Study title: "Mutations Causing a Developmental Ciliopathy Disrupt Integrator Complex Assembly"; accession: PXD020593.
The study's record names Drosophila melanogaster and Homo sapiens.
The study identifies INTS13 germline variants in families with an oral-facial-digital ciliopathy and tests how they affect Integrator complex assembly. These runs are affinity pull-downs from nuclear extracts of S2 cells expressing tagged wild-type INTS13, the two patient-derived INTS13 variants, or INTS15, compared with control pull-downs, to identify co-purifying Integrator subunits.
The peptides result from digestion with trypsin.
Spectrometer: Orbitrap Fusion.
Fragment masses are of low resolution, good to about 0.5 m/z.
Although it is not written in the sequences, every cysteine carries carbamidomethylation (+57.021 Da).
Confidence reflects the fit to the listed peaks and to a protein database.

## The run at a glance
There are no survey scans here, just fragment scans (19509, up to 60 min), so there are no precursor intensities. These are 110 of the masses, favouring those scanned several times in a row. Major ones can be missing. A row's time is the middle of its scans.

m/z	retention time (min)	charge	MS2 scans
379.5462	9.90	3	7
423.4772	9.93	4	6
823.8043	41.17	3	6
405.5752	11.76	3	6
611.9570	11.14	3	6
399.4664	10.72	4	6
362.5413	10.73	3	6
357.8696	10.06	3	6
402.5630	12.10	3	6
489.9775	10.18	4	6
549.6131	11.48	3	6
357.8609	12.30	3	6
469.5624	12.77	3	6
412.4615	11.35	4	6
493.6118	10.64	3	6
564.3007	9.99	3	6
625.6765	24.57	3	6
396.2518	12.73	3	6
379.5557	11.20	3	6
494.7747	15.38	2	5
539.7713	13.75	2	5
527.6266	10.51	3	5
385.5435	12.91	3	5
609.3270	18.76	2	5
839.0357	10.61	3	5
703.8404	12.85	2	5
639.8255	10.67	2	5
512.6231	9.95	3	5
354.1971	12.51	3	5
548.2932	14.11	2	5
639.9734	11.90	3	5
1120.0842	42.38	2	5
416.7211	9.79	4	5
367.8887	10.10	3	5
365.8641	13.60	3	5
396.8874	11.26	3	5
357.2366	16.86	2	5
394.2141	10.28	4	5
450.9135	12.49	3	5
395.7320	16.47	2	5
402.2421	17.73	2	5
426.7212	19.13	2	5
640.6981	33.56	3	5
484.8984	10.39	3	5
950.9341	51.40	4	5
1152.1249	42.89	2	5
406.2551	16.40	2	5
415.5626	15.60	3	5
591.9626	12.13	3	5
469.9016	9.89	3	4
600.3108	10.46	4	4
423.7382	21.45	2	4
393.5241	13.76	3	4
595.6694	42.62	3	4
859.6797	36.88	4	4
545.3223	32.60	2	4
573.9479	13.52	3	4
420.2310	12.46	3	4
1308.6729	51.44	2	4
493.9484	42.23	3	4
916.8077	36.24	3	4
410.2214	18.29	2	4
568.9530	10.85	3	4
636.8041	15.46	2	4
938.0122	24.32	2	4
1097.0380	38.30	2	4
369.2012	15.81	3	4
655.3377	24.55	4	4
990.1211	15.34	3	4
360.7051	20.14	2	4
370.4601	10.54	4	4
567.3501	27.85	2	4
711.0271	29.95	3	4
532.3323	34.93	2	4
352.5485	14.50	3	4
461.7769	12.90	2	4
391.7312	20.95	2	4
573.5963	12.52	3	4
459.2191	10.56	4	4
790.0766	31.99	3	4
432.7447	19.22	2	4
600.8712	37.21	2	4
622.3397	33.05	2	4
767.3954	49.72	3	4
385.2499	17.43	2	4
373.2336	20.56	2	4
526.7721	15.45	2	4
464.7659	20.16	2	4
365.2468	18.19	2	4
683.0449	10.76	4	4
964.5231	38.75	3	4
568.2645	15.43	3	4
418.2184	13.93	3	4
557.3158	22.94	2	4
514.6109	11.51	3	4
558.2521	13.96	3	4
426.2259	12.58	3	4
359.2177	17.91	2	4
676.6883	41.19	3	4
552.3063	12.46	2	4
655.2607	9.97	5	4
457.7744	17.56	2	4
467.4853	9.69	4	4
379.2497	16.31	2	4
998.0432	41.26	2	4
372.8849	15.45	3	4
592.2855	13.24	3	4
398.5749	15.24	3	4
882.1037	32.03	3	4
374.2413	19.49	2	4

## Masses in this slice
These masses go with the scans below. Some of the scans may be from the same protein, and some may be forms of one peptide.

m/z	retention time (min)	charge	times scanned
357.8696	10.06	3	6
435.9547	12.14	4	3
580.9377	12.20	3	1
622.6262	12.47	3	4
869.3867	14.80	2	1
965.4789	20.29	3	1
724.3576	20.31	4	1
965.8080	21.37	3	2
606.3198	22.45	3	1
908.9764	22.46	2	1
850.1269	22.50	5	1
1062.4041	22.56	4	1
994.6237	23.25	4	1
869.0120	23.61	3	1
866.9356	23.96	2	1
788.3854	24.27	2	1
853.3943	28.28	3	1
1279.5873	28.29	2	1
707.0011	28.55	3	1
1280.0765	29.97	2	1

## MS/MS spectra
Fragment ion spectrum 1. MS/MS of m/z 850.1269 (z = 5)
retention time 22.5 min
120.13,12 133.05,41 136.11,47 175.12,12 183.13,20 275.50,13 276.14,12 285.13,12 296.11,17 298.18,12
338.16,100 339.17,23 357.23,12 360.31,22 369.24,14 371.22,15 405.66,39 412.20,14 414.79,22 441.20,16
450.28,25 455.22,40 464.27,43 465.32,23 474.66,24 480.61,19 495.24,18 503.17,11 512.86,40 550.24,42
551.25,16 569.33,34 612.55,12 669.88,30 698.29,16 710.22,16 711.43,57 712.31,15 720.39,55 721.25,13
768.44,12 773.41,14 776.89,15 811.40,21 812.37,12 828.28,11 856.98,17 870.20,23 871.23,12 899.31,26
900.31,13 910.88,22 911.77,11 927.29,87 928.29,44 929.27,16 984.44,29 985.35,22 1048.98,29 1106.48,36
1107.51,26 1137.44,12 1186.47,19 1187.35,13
Peptide: DRHDGCSVPISNTLCYCDEFCDRDDSSDCCPDYR (0.99)
Protein: RE01730p (Swim, Q7JWQ7, Drosophila melanogaster)
Fragment ions:
m/z 120.13: F immonium
m/z 136.11: Y immonium
m/z 175.12: y1
m/z 338.16: y2
m/z 371.22: b6^2
m/z 414.79: b7^2
m/z 464.27: b8^2
m/z 512.86: b9^2
m/z 550.24: y4
m/z 551.25: y4 isotope
m/z 569.33: b10^2
m/z 669.88: b12^2
m/z 710.22: y5
m/z 720.39: b13^2
m/z 773.41: y12^2
m/z 776.89: b14^2
m/z 828.28: b7
m/z 856.98: b15^2
m/z 870.20: y6
m/z 871.23: y6 isotope
m/z 899.31: a8 or y20^3
m/z 910.88: y14^2
m/z 927.29: b8
m/z 928.29: b8 isotope
m/z 984.44: y15^2
m/z 1048.98: y16^2
m/z 1106.48: y17^2
m/z 1137.44: b10
m/z 1186.47: y18^2

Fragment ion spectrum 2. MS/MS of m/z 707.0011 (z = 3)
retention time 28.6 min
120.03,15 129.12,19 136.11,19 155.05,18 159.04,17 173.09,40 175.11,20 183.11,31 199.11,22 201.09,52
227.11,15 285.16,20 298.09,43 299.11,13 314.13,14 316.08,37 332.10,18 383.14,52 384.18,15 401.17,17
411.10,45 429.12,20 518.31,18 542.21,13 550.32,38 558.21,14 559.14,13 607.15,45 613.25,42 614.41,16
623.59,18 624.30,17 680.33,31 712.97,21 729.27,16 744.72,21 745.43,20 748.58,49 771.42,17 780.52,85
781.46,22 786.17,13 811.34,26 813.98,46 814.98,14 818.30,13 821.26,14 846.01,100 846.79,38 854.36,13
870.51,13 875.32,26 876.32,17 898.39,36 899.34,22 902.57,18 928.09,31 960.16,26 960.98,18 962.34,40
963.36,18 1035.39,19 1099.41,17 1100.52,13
Peptide: EADIMAEIFHSGPVQATM(ox)R (0.99)
Protein: RE01730p (Swim, Q7JWQ7, Drosophila melanogaster)
Fragment ions:
m/z 120.03: F immonium
m/z 173.09: a2
m/z 175.11: y1
m/z 183.11: b2-18
m/z 201.09: b2
m/z 298.09: b3-18
m/z 316.08: b3
m/z 411.10: b4-18
m/z 429.12: b4
m/z 542.21: b5-18
m/z 550.32: y10^2
m/z 613.25: b6-18
m/z 614.41: b6-18 isotope
m/z 623.59: y11^2
m/z 680.33: y12^2
m/z 744.72: y13^2
m/z 780.52: y14^2
m/z 818.30: y7
m/z 846.01: y15^2
m/z 875.32: y8
m/z 876.32: y8 isotope
m/z 902.57: y16^2
m/z 960.16: y17^2
m/z 962.34: y9
m/z 963.36: y9 isotope
m/z 1099.41: y10
m/z 1100.52: y10 isotope

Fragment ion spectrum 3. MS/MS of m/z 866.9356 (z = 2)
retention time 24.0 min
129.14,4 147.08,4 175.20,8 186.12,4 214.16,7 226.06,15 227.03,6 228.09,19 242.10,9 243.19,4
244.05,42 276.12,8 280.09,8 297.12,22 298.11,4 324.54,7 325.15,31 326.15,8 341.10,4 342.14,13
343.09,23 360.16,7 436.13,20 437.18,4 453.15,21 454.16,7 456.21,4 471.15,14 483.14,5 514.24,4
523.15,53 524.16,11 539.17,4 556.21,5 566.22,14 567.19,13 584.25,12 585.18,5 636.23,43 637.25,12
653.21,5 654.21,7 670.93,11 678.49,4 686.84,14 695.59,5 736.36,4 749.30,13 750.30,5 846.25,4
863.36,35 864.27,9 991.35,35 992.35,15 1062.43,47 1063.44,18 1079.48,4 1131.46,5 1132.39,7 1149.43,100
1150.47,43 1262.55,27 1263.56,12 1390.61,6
Peptide: ENVQLSAQNILSCTR (0.99)
Protein: RE01730p (Swim, Q7JWQ7, Drosophila melanogaster)
Fragment ions:
m/z 175.20: y1
m/z 226.06: b2-18
m/z 244.05: b2
m/z 276.12: y2
m/z 325.15: b3-18
m/z 343.09: b3
m/z 436.13: y3
m/z 437.18: y3 isotope
m/z 453.15: b4-18
m/z 471.15: b4
m/z 523.15: y4
m/z 524.16: y4 isotope
m/z 556.21: a5
m/z 566.22: b5-18
m/z 584.25: b5
m/z 585.18: b5 isotope
m/z 636.23: y5
m/z 637.25: y5 isotope
m/z 653.21: b6-18
m/z 654.21: b6-17
m/z 686.84: y12-18^2
m/z 736.36: y13-18^2
m/z 749.30: y6
m/z 750.30: y6 isotope
m/z 846.25: y7-17
m/z 863.36: y7
m/z 864.27: y7 isotope
m/z 991.35: y8
m/z 992.35: y8 isotope
m/z 1062.43: y9
m/z 1063.44: y9 isotope
m/z 1079.48: b10-18
m/z 1131.46: y10-18
m/z 1132.39: y10-17
m/z 1149.43: y10
m/z 1150.47: y10 isotope
m/z 1262.55: y11
m/z 1263.56: y11 isotope
m/z 1390.61: y12

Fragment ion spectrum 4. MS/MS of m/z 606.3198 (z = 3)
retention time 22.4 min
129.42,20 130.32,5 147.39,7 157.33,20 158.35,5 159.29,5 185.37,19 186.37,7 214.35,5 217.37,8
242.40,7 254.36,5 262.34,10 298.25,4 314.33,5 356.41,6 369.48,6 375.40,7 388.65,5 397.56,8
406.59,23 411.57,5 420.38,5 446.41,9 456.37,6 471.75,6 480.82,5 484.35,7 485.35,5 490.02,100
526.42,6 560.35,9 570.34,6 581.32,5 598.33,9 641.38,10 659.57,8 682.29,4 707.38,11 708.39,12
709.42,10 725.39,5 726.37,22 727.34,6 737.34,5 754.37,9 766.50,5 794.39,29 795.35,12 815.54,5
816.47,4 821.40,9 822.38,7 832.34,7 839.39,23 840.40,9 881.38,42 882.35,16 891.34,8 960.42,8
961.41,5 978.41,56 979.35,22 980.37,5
Peptide: LKNPTDGLPSSFNALDK (0.99)
Protein: RE01730p (Swim, Q7JWQ7, Drosophila melanogaster)
Fragment ions:
m/z 262.34: y2
m/z 356.41: b3
m/z 375.40: y3
m/z 420.38: b8^2
m/z 446.41: y4
m/z 490.02: y9^2
m/z 560.35: y5
m/z 641.38: a6
m/z 707.38: y6
m/z 708.39: b7-18
m/z 726.37: b7
m/z 727.34: b7 isotope
m/z 794.39: y7
m/z 795.35: y7 isotope
m/z 821.40: b8-18
m/z 839.39: b8
m/z 840.40: b8 isotope
m/z 881.38: y8
m/z 882.35: y8 isotope
m/z 978.41: y9
m/z 979.35: y9 isotope

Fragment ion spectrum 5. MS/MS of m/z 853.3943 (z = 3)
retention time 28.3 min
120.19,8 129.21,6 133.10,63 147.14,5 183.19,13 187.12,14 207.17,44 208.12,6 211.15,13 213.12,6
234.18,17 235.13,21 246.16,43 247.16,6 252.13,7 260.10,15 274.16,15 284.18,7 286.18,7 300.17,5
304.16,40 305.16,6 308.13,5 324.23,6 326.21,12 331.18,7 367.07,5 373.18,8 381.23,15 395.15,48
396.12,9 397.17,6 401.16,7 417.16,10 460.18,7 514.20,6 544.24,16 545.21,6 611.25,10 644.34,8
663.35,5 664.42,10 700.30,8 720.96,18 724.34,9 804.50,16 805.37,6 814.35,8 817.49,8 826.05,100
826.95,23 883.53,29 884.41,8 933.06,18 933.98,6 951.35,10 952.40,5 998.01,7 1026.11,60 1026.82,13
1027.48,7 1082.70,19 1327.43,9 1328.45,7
Peptide: SFCIGEVDPIISCEHNGVYFSK (0.99)
Protein: RE01730p (Swim, Q7JWQ7, Drosophila melanogaster)
Fragment ions:
m/z 120.19: F immonium
m/z 129.21: y1-18
m/z 147.14: y1
m/z 207.17: a2
m/z 234.18: y2
m/z 235.13: b2
m/z 367.07: a3
m/z 381.23: y3
m/z 395.15: b3
m/z 396.12: b3 isotope
m/z 544.24: y4
m/z 545.21: y4 isotope
m/z 664.42: y11^2
m/z 700.30: y6
m/z 720.96: y12^2
m/z 804.50: b14^2
m/z 814.35: y7
m/z 826.05: y14^2
m/z 883.53: y15^2
m/z 933.06: y16^2
m/z 951.35: y8
m/z 952.40: y8 isotope
m/z 1026.11: y18^2
m/z 1082.70: y19^2

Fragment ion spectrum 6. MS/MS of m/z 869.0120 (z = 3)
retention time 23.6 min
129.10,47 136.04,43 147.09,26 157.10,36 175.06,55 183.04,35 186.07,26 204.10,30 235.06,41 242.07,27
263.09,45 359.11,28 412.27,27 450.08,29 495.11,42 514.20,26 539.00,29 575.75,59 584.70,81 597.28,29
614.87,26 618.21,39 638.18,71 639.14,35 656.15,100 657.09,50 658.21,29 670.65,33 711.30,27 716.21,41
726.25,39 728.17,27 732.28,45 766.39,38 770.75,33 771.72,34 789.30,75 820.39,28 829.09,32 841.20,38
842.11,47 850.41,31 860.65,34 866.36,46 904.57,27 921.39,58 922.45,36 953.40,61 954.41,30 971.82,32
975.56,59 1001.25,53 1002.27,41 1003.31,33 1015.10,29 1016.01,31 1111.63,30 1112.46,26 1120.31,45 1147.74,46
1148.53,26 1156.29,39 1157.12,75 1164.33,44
Peptide: HDGCSVPISNTLCYCDEFCDR (0.99)
Protein: RE01730p (Swim, Q7JWQ7, Drosophila melanogaster)
Fragment ions:
m/z 136.04: Y immonium
m/z 157.10: y1-18
m/z 175.06: y1
m/z 235.06: b2-18
m/z 450.08: y3
m/z 584.70: b11^2
m/z 597.28: y4
m/z 638.18: b6-18
m/z 639.14: b6-18 isotope
m/z 656.15: b6
m/z 657.09: b6 isotope
m/z 726.25: y5
m/z 841.20: y6
m/z 866.36: b8
m/z 953.40: b9
m/z 954.41: b9 isotope
m/z 975.56: y15^2
m/z 1001.25: y7
m/z 1002.27: y7 isotope
m/z 1164.33: y8

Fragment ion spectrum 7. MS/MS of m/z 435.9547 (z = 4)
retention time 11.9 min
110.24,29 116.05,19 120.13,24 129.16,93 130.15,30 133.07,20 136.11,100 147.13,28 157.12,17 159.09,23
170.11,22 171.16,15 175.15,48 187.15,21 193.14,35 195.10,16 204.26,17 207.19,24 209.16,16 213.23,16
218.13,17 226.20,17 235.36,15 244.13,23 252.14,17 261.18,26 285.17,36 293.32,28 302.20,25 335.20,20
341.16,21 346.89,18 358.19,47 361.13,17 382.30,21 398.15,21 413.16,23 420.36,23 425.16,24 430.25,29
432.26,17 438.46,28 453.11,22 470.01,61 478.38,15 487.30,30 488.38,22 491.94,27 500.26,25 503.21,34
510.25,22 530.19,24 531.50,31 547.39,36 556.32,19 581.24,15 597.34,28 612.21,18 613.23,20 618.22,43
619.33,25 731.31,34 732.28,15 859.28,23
Peptide: RQQGCEGGHLDAAWR (0.99)
Protein: RE01730p (Swim, Q7JWQ7, Drosophila melanogaster)
Fragment ions:
m/z 129.16: a1
m/z 159.09: W immonium
m/z 175.15: y1
m/z 207.19: b3^2
m/z 285.17: b2
m/z 361.13: y2
m/z 413.16: b3
m/z 432.26: y3
m/z 491.94: y9^2
m/z 503.21: y4
m/z 556.32: y10^2
m/z 612.21: b5-18
m/z 613.23: b5-17
m/z 618.22: y5
m/z 731.31: y6
m/z 732.28: y6 isotope

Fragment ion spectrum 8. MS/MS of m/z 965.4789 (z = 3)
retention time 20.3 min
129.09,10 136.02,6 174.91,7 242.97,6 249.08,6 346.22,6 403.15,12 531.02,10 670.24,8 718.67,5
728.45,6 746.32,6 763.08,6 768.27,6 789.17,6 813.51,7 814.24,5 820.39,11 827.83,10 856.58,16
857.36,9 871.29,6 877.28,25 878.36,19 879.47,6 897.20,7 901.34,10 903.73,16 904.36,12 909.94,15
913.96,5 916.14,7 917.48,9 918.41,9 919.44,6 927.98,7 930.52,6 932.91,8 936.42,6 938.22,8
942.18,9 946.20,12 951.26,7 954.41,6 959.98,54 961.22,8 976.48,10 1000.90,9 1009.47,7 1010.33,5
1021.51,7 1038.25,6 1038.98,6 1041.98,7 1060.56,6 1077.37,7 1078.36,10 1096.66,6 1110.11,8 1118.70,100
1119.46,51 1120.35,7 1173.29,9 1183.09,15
Peptide: ANGCQKPVNVDRDSLYTVGPAYSLNR (0.99)
Protein: RE01730p (Swim, Q7JWQ7, Drosophila melanogaster)
Fragment ions:
m/z 136.02: Y immonium
m/z 174.91: y1
m/z 242.97: b3
m/z 403.15: b4
m/z 531.02: b5
m/z 670.24: b12^2
m/z 820.39: y7
m/z 827.83: b15^2
m/z 856.58: y15^2
m/z 877.28: y8
m/z 903.73: y24^3
m/z 913.96: y16^2
m/z 959.98: b17^2
m/z 976.48: y9
m/z 1000.90: b18-17^2 or b18-18^2
m/z 1009.47: b18^2
m/z 1118.70: y20^2
m/z 1183.09: y21^2

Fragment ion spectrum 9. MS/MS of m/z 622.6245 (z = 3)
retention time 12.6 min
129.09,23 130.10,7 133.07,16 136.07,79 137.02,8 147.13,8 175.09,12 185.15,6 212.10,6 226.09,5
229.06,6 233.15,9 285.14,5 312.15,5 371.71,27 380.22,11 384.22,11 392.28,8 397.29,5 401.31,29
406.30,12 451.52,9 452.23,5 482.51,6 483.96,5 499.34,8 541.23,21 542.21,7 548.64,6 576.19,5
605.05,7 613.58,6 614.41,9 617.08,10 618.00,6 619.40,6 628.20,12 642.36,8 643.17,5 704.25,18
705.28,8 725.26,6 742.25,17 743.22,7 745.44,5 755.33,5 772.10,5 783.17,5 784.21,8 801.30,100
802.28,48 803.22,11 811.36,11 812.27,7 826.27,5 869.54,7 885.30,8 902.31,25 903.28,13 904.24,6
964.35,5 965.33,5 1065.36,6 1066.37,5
Peptide: KGVVDENCYPYTQHR (0.99)
Protein: RE01730p (Swim, Q7JWQ7, Drosophila melanogaster)
Fragment ions:
m/z 136.07: Y immonium
m/z 175.09: y1
m/z 285.14: b3
m/z 312.15: y2
m/z 371.71: b7^2
m/z 384.22: b4
m/z 401.31: y6^2
m/z 451.52: b8^2
m/z 499.34: b5
m/z 541.23: y4
m/z 542.21: y4 isotope
m/z 628.20: b6
m/z 704.25: y5
m/z 705.28: y5 isotope
m/z 725.26: b7-17
m/z 742.25: b7
m/z 743.22: b7 isotope
m/z 784.21: y6-17
m/z 801.30: y6
m/z 802.28: y6 isotope
m/z 869.54: y14^2
m/z 885.30: b8-17
m/z 902.31: b8
m/z 903.28: b8 isotope
m/z 964.35: y7
m/z 1065.36: b9
m/z 1066.37: b9 isotope

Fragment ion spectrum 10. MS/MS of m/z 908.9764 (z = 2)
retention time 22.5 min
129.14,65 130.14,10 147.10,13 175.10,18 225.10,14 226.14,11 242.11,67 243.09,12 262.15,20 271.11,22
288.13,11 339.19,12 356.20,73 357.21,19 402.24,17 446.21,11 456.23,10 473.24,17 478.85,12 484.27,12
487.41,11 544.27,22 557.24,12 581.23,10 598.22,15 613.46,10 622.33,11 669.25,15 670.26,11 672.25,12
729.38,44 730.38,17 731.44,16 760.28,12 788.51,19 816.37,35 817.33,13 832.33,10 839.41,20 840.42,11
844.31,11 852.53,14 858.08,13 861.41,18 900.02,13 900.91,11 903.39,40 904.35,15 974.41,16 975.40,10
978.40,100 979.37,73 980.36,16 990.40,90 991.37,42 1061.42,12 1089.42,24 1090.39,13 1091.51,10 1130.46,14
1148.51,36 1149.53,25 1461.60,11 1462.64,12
Same neutral mass as scan 4, in a different charge state and at about the same time. Recurring here: that scan's b3, b8, y2, y4 and y9.
Peptide: LKNPTDGLPSSFNALDK (0.99)
Protein: RE01730p (Swim, Q7JWQ7, Drosophila melanogaster)
Fragment ions:
m/z 129.14: y1-18
m/z 147.10: y1
m/z 225.10: b2-17
m/z 242.11: b2
m/z 262.15: y2
m/z 339.19: b3-17
m/z 356.20: b3
m/z 357.21: b3 isotope
m/z 446.21: y4
m/z 669.25: b6
m/z 788.51: y15^2
m/z 839.41: b8
m/z 840.42: b8 isotope
m/z 852.53: y16^2
m/z 900.02: p-18^2
m/z 978.40: y9
m/z 979.37: y9 isotope
m/z 1091.51: y10
m/z 1148.51: y11
m/z 1149.53: y11 isotope
m/z 1461.60: y14
m/z 1462.64: y14 isotope

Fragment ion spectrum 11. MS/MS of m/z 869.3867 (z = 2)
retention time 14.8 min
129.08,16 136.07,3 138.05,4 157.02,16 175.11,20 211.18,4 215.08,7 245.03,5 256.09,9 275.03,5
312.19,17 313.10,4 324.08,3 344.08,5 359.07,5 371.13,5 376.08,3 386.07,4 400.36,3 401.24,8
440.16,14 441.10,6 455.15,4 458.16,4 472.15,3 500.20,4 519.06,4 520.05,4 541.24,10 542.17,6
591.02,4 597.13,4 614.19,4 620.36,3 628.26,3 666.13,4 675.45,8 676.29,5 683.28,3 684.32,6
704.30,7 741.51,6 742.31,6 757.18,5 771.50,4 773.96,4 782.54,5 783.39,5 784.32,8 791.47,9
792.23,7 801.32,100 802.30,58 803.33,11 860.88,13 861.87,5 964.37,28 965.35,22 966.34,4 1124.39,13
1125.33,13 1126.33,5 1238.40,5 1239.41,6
Against scan 9, this peptide measures about 128.09 Da lighter. The peaks in common include scan 9's y1, y2, y4, y5, y6 and y7. Moved by the same mass: that scan's b3 to 157.02 (b2 here), b4 to 256.09 (b3 here), b5 to 371.13 (b4 here), b6 to 500.20 (b5 here), b7 to 614.19 (b6 here).
Peptide: GVVDENCYPYTQHR (0.99)
Protein: RE01730p (Swim, Q7JWQ7, Drosophila melanogaster)
Fragment ions:
m/z 129.08: a2
m/z 136.07: Y immonium
m/z 157.02: b2
m/z 175.11: y1
m/z 256.09: b3
m/z 312.19: y2
m/z 371.13: b4
m/z 440.16: y3
m/z 441.10: y3 isotope
m/z 472.15: a5
m/z 500.20: b5
m/z 541.24: y4
m/z 597.13: b6-17
m/z 614.19: b6
m/z 675.45: y10-18^2
m/z 684.32: y10^2
m/z 704.30: y5
m/z 757.18: b7-17
m/z 783.39: y6-18
m/z 784.32: y6-17
m/z 791.47: y12^2
m/z 801.32: y6
m/z 802.30: y6 isotope
m/z 964.37: y7
m/z 965.35: y7 isotope
m/z 1124.39: y8
m/z 1238.40: y9

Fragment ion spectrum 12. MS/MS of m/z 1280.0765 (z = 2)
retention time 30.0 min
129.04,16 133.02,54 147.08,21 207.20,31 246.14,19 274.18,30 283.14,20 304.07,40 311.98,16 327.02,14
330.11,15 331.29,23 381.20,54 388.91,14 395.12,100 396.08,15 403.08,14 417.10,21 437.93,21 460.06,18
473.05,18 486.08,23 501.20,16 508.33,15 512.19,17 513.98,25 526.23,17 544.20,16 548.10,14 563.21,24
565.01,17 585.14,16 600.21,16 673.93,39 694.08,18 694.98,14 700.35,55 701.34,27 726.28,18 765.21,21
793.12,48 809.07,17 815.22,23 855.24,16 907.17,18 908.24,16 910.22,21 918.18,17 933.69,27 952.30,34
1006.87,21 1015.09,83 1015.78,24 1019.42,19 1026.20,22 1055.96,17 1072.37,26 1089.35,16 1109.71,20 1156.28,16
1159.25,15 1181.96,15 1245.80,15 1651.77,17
Compared with scan 5, the neutral mass is about 0.98 Da heavier. The peaks in common include scan 5's b3, y1, y3, y4 and y6.
Peptide: SFCIGEVDPIISCEHN(deam)GVYFSK (0.98)
Protein: RE01730p (Swim, Q7JWQ7, Drosophila melanogaster)
Fragment ions:
m/z 129.04: y1-18
m/z 147.08: y1
m/z 207.20: a2
m/z 381.20: y3
m/z 395.12: b3
m/z 396.08: b3 isotope
m/z 508.33: b4
m/z 526.23: y4-18
m/z 544.20: y4
m/z 565.01: b5
m/z 694.08: b6
m/z 700.35: y6
m/z 701.34: y6 isotope
m/z 765.21: a7
m/z 793.12: b7
m/z 815.22: y7
m/z 933.69: y16^2
m/z 952.30: y8
m/z 1651.77: y14

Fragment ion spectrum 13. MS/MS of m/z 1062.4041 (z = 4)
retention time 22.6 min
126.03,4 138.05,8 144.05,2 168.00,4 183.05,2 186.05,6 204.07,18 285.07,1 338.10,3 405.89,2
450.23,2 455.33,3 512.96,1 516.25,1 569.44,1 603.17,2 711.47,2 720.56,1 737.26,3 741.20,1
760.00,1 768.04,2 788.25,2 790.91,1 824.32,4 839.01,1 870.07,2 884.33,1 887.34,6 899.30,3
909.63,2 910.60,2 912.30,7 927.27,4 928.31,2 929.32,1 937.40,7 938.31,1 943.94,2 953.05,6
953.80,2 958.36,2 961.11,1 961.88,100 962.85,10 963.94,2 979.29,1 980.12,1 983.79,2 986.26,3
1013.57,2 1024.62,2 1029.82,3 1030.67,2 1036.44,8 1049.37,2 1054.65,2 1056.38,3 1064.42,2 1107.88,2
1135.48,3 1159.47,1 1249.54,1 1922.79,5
Peptide: DRHDGCSVPISNTLCYCDEFCDRDDSSDCCPDYR (0.90)
Protein: RE01730p (Swim, Q7JWQ7, Drosophila melanogaster)
Fragment ions:
m/z 338.10: y2
m/z 927.27: b8
m/z 928.31: b8 isotope
m/z 1024.62: b9

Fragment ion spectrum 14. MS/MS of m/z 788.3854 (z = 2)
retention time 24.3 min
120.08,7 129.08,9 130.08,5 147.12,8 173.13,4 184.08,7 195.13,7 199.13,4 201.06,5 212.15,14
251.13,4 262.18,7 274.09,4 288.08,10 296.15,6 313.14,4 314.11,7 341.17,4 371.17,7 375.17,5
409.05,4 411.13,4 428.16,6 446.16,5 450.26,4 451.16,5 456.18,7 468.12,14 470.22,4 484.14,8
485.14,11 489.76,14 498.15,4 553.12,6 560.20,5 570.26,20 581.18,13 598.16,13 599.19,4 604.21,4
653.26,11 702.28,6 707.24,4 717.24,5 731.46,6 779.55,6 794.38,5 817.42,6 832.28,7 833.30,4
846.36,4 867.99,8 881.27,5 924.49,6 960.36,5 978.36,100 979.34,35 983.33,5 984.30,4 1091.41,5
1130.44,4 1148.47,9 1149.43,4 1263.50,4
Compared with scan 4, this peptide measures about 241.18 Da lighter. Shared peaks include scan 4's y3, y4, y5, y6, y7, y8, y9 and y9^2. Shifted by that mass: scan 4's b7 to 485.14 (b5 here), b8 to 598.16 (b6 here).
Peptide: NPTDGLPSSFNALDK (0.99)
Protein: RE01730p (Swim, Q7JWQ7, Drosophila melanogaster)
Fragment ions:
m/z 120.08: F immonium
m/z 129.08: y1-18
m/z 147.12: y1
m/z 184.08: a2
m/z 195.13: b2-17
m/z 212.15: b2
m/z 262.18: y2
m/z 296.15: b3-17
m/z 313.14: b3
m/z 375.17: y3
m/z 411.13: b4-17
m/z 446.16: y4
m/z 468.12: b5-17
m/z 485.14: b5
m/z 489.76: y9^2
m/z 560.20: y5
m/z 570.26: a6
m/z 581.18: b6-17
m/z 598.16: b6
m/z 599.19: b6 isotope
m/z 707.24: y6
m/z 731.46: y14^2
m/z 794.38: y7
m/z 881.27: y8
m/z 960.36: y9-18
m/z 978.36: y9
m/z 979.34: y9 isotope
m/z 1091.41: y10
m/z 1148.47: y11
m/z 1149.43: y11 isotope
m/z 1263.50: y12

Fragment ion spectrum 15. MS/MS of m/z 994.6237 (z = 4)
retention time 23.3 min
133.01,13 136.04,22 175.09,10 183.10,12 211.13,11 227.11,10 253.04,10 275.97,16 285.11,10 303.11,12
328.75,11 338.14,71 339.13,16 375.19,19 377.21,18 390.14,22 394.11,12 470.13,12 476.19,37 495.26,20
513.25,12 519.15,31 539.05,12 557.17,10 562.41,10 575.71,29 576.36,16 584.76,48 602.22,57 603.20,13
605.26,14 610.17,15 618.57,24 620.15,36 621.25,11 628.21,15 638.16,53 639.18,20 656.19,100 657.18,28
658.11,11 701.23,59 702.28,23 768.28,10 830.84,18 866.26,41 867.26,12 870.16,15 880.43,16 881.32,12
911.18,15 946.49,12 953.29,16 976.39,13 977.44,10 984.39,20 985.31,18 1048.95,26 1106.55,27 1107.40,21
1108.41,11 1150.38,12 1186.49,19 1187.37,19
Compared with scan 1, this peptide measures about 271.13 Da lighter. Shared peaks include that scan's y1, y2, y6, y15^2, y16^2, y17^2 and y18^2. Moved by the same mass, divided by the ion's charge: that scan's b7 to 557.17 (b5 here), b8 to 656.19 (b6 here), b8^2 to 328.75 (b6^2 here), b9^2 to 377.21 (b7^2 here), b10 to 866.26 (b8 here).
Peptide: HDGCSVPISNTLCYCDEFCDRDDSSDCCPDYR (0.99)
Protein: RE01730p (Swim, Q7JWQ7, Drosophila melanogaster)
Fragment ions:
m/z 136.04: Y immonium
m/z 175.09: y1
m/z 253.04: b2
m/z 328.75: b6^2
m/z 338.14: y2
m/z 377.21: b7^2
m/z 470.13: b4
m/z 539.05: b5-18
m/z 557.17: b5
m/z 584.76: b11^2
m/z 638.16: b6-18 or y10^2
m/z 656.19: b6
m/z 657.18: b6 isotope
m/z 830.84: y13^2
m/z 866.26: b8
m/z 867.26: b8 isotope
m/z 870.16: y6
m/z 953.29: b9
m/z 984.39: y15^2
m/z 1048.95: y16^2
m/z 1106.55: y17^2
m/z 1186.49: y18^2

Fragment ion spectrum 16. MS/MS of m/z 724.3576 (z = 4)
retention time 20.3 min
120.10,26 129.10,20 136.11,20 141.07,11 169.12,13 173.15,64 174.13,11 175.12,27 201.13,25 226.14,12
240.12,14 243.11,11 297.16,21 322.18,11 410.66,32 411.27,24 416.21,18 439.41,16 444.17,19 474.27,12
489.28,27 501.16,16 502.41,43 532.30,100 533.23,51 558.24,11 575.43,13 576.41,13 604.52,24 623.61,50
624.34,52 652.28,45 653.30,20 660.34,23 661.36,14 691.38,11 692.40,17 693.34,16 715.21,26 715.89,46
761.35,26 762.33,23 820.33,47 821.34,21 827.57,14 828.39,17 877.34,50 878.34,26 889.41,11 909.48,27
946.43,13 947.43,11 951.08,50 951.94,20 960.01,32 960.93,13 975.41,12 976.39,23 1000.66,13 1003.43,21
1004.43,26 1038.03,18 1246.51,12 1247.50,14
The same neutral mass as scan 8, in a different charge state and at about the same time. Shared peaks include that scan's b3, b17^2, y1, y7, y8 and y9.
Peptide: ANGCQKPVNVDRDSLYTVGPAYSLNR (0.90)
Protein: RE01730p (Swim, Q7JWQ7, Drosophila melanogaster)
Fragment ions:
m/z 136.11: Y immonium
m/z 175.12: y1
m/z 243.11: b3
m/z 410.66: y7^2
m/z 439.41: y8^2
m/z 489.28: y4
m/z 652.28: y5
m/z 653.30: y5 isotope
m/z 692.40: b19^3
m/z 820.33: y7
m/z 821.34: y7 isotope
m/z 877.34: y8
m/z 878.34: y8 isotope
m/z 909.48: b16^2
m/z 951.08: b17-18^2
m/z 960.01: b17^2
m/z 976.39: y9
m/z 1000.66: b18-18^2
m/z 1038.03: b19^2
m/z 1246.51: y22^2
m/z 1247.50: b23^2

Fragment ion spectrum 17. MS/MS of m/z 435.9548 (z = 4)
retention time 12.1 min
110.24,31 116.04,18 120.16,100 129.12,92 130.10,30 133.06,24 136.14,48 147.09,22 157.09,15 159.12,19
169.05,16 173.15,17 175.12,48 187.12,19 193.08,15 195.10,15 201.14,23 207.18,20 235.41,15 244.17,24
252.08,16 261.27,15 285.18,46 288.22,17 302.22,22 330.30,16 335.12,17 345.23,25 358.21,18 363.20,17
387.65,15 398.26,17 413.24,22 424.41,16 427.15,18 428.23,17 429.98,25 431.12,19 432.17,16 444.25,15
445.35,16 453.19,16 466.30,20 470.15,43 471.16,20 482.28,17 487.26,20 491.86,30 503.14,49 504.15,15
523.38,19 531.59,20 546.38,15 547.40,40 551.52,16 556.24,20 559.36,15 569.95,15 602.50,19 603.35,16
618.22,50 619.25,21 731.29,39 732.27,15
Same precursor as scan 7 and at about the same time. Shared peaks include that scan's b3, b3^2, y1, y4, y5, y6, y9^2 and y10^2.
Peptide: RQQGCEGGHLDAAWR (0.99)
Protein: RE01730p (Swim, Q7JWQ7, Drosophila melanogaster)
Fragment ions:
m/z 110.24: H immonium
m/z 129.12: a1
m/z 157.09: y1-18
m/z 159.12: W immonium
m/z 175.12: y1
m/z 207.18: b3^2
m/z 285.18: b2
m/z 413.24: b3
m/z 453.19: b4-17
m/z 470.15: b4
m/z 491.86: y9^2
m/z 503.14: y4
m/z 504.15: y4 isotope
m/z 556.24: y10^2
m/z 618.22: y5
m/z 619.25: y5 isotope
m/z 731.29: y6
m/z 732.27: y6 isotope

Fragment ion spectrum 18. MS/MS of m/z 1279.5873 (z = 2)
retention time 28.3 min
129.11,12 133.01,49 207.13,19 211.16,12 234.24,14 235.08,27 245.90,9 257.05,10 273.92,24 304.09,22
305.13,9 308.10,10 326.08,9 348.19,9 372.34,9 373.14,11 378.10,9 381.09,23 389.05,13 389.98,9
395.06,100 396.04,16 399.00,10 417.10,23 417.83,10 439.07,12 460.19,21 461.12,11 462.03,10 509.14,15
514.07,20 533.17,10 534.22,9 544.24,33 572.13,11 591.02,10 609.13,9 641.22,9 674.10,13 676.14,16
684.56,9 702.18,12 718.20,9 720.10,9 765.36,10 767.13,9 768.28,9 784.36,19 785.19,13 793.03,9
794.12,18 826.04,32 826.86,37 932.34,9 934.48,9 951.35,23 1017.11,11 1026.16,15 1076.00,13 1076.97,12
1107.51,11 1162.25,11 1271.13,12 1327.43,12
The same neutral mass as scan 5, at another charge and at about the same time. Shared peaks include scan 5's b2, b3, y2, y3, y4, y8, y14^2 and y18^2.
Peptide: SFCIGEVDPIISCEHNGVYFSK (0.90)
Protein: RE01730p (Swim, Q7JWQ7, Drosophila melanogaster)
Fragment ions:
m/z 129.11: y1-18
m/z 207.13: a2
m/z 234.24: y2
m/z 235.08: b2
m/z 381.09: y3
m/z 395.06: b3
m/z 396.04: b3 isotope
m/z 544.24: y4
m/z 676.14: b6-18
m/z 765.36: a7
m/z 826.04: y14^2
m/z 951.35: y8
m/z 1026.16: y18^2
m/z 1327.43: y11

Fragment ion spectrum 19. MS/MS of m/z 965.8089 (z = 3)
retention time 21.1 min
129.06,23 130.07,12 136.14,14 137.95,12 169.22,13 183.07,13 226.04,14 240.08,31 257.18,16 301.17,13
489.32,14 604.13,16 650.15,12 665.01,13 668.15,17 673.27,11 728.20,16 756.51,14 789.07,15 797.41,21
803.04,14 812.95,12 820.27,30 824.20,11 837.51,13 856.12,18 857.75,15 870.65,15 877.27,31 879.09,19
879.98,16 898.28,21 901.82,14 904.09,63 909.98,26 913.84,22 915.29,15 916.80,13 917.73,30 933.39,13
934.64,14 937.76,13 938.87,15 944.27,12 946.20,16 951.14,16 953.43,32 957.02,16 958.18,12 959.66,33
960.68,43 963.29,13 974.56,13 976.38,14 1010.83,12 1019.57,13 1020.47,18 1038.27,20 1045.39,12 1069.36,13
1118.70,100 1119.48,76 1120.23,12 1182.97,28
Relative to scan 8, the neutral mass is about 0.99 Da heavier. The peaks in common include that scan's y7, y8, y9, y16^2, y20^2, y21^2 and y24^3.
Peptide: AN(deam)GCQKPVNVDRDSLYTVGPAYSLNR (0.65) / ANGCQKPVN(deam)VDRDSLYTVGPAYSLNR (0.05)
Positional isomers that this scan does not fully resolve.
Protein: RE01730p (Swim, Q7JWQ7, Drosophila melanogaster), if the peptide is right
Fragment ions under the best match:
m/z 226.04: b3-18
m/z 489.32: y4
m/z 728.20: b13^2
m/z 820.27: y7
m/z 856.12: b8 or y15^2
m/z 877.27: y8
m/z 904.09: y24^3
m/z 909.98: b16^2
m/z 913.84: y16^2
m/z 959.66: p-18^3
m/z 960.68: b17^2
m/z 963.29: y17^2
m/z 976.38: y9
m/z 1020.47: y18^2
m/z 1038.27: b19^2
m/z 1069.36: b10
m/z 1118.70: y20^2
m/z 1182.97: y21^2

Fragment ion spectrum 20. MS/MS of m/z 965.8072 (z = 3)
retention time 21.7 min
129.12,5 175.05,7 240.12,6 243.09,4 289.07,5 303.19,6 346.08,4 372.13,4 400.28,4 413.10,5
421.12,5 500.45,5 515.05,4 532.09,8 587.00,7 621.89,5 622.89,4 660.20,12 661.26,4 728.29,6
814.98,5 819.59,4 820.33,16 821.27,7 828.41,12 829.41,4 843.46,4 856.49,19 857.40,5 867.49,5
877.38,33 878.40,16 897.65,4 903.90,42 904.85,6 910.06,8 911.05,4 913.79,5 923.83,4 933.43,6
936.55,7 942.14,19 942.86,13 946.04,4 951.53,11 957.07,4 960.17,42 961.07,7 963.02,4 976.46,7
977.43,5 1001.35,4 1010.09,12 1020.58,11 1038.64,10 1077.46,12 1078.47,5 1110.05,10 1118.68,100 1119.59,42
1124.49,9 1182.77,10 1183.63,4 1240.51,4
Against scan 8, the neutral mass is about 0.98 Da heavier. The peaks in common include that scan's y7, y8, y9, y15^2, y16^2, y20^2, y21^2 and y24^3.
Peptide: AN(deam)GCQKPVNVDRDSLYTVGPAYSLNR (0.85) / ANGCQ(deam)KPVNVDRDSLYTVGPAYSLNR (0.10)
Positional isomers that this scan does not fully resolve.
Protein: RE01730p (Swim, Q7JWQ7, Drosophila melanogaster)
Fragment ions under the best match:
m/z 175.05: y1
m/z 289.07: y2
m/z 532.09: b5
m/z 660.20: b6
m/z 661.26: b6 isotope
m/z 728.29: b13^2
m/z 820.33: y7
m/z 821.27: y7 isotope
m/z 828.41: b15^2
m/z 856.49: y15^2
m/z 877.38: y8
m/z 878.40: y8 isotope
m/z 903.90: y24^3
m/z 910.06: b16^2
m/z 913.79: y16^2
m/z 942.14: y25^3
m/z 951.53: b17-18^2
m/z 976.46: y9
m/z 977.43: y9 isotope
m/z 1010.09: b18^2
m/z 1020.58: y18^2
m/z 1038.64: b19^2
m/z 1077.46: y10
m/z 1078.47: y10 isotope
m/z 1110.05: y20-17^2 or y20-18^2
m/z 1118.68: y20^2
m/z 1182.77: y21^2
m/z 1240.51: y11

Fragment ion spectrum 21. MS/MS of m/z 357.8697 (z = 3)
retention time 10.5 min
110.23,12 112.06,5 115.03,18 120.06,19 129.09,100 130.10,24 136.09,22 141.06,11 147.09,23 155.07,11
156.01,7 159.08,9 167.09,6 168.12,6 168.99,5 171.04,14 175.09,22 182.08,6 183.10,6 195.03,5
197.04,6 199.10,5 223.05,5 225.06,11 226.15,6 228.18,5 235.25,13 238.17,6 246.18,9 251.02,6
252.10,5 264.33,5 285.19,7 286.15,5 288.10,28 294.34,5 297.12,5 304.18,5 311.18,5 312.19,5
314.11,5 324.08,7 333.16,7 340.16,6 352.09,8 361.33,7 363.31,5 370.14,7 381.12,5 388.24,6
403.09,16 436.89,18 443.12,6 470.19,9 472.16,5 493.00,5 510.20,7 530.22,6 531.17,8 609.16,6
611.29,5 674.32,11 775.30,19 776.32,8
Peptide: KAPTGFHSVK (0.99)
Protein: RE01730p (Swim, Q7JWQ7, Drosophila melanogaster)
Fragment ions:
m/z 120.06: F immonium
m/z 129.09: y1-18
m/z 147.09: y1
m/z 182.08: b2-18
m/z 183.10: b2-17
m/z 246.18: y2
m/z 297.12: b3
m/z 333.16: y3
m/z 352.09: p-18^3
m/z 381.12: b4-17
m/z 388.24: y7^2
m/z 436.89: y8^2
m/z 470.19: y4
m/z 674.32: y6
m/z 775.30: y7
m/z 776.32: y7 isotope

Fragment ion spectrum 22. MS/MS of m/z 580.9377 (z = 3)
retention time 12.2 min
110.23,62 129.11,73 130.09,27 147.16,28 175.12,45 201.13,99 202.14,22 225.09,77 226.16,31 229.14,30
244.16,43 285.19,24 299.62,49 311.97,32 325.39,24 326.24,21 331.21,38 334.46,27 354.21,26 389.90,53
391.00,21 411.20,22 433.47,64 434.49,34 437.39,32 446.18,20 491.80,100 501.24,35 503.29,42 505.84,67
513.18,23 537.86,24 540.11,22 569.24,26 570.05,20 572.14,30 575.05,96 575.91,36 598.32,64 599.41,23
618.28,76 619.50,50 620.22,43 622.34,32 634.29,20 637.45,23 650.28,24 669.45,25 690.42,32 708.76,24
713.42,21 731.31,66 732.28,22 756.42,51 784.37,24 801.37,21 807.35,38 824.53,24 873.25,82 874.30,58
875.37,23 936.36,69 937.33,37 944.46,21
Same neutral mass as scan 17, at another charge and at about the same time. The peaks in common include scan 17's b2, y1, y4, y5, y6 and y9^2.
Peptide: RQQGCEGGHLDAAWR (0.99)
Protein: RE01730p (Swim, Q7JWQ7, Drosophila melanogaster)
Fragment ions:
m/z 110.23: H immonium
m/z 129.11: a1
m/z 175.12: y1
m/z 285.19: b2
m/z 437.39: b8^2 or b12^3
m/z 491.80: y9^2
m/z 503.29: y4
m/z 505.84: b9^2
m/z 575.05: p-18^3
m/z 618.28: y5
m/z 620.22: b11^2
m/z 713.42: y6-18
m/z 731.31: y6
m/z 732.28: y6 isotope
m/z 873.25: b8
m/z 874.30: b8 isotope

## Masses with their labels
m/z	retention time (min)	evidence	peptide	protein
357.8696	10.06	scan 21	KAPTGFHSVK	Swim
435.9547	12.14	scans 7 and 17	RQQGCEGGHLDAAWR	Swim
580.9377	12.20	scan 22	RQQGCEGGHLDAAWR	Swim
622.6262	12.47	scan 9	KGVVDENCYPYTQHR	Swim
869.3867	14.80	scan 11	GVVDENCYPYTQHR	Swim
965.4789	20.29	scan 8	ANGCQKPVNVDRDSLYTVGPAYSLNR	Swim
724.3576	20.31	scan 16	ANGCQKPVNVDRDSLYTVGPAYSLNR	Swim
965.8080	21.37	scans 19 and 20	AN(deam)GCQKPVNVDRDSLYTVGPAYSLNR (site uncertain)	Swim
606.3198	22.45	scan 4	LKNPTDGLPSSFNALDK	Swim
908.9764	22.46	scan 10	LKNPTDGLPSSFNALDK	Swim
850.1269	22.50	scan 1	DRHDGCSVPISNTLCYCDEFCDRDDSSDCCPDYR	Swim
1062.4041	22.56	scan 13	DRHDGCSVPISNTLCYCDEFCDRDDSSDCCPDYR	Swim
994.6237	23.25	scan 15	HDGCSVPISNTLCYCDEFCDRDDSSDCCPDYR	Swim
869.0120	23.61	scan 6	HDGCSVPISNTLCYCDEFCDR	Swim
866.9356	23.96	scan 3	ENVQLSAQNILSCTR	Swim
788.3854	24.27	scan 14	NPTDGLPSSFNALDK	Swim
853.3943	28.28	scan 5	SFCIGEVDPIISCEHNGVYFSK	Swim
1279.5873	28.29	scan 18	SFCIGEVDPIISCEHNGVYFSK	Swim
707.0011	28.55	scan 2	EADIMAEIFHSGPVQATM(ox)R	Swim
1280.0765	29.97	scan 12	SFCIGEVDPIISCEHN(deam)GVYFSK	Swim

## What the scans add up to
- Scans 1, 2, 3, 4, 5, 6, 7, 8, 9, 10, 11, 12, 13, 14, 15, 16, 17, 18, 20, 21 and 22: 13 peptides of RE01730p (Swim, Q7JWQ7, Drosophila melanogaster). These scans cover residues 45-100, 180-196, 234-263, 268-282, 296-340 and 361-370 of its 431 residues. Scan 19 may belong here too.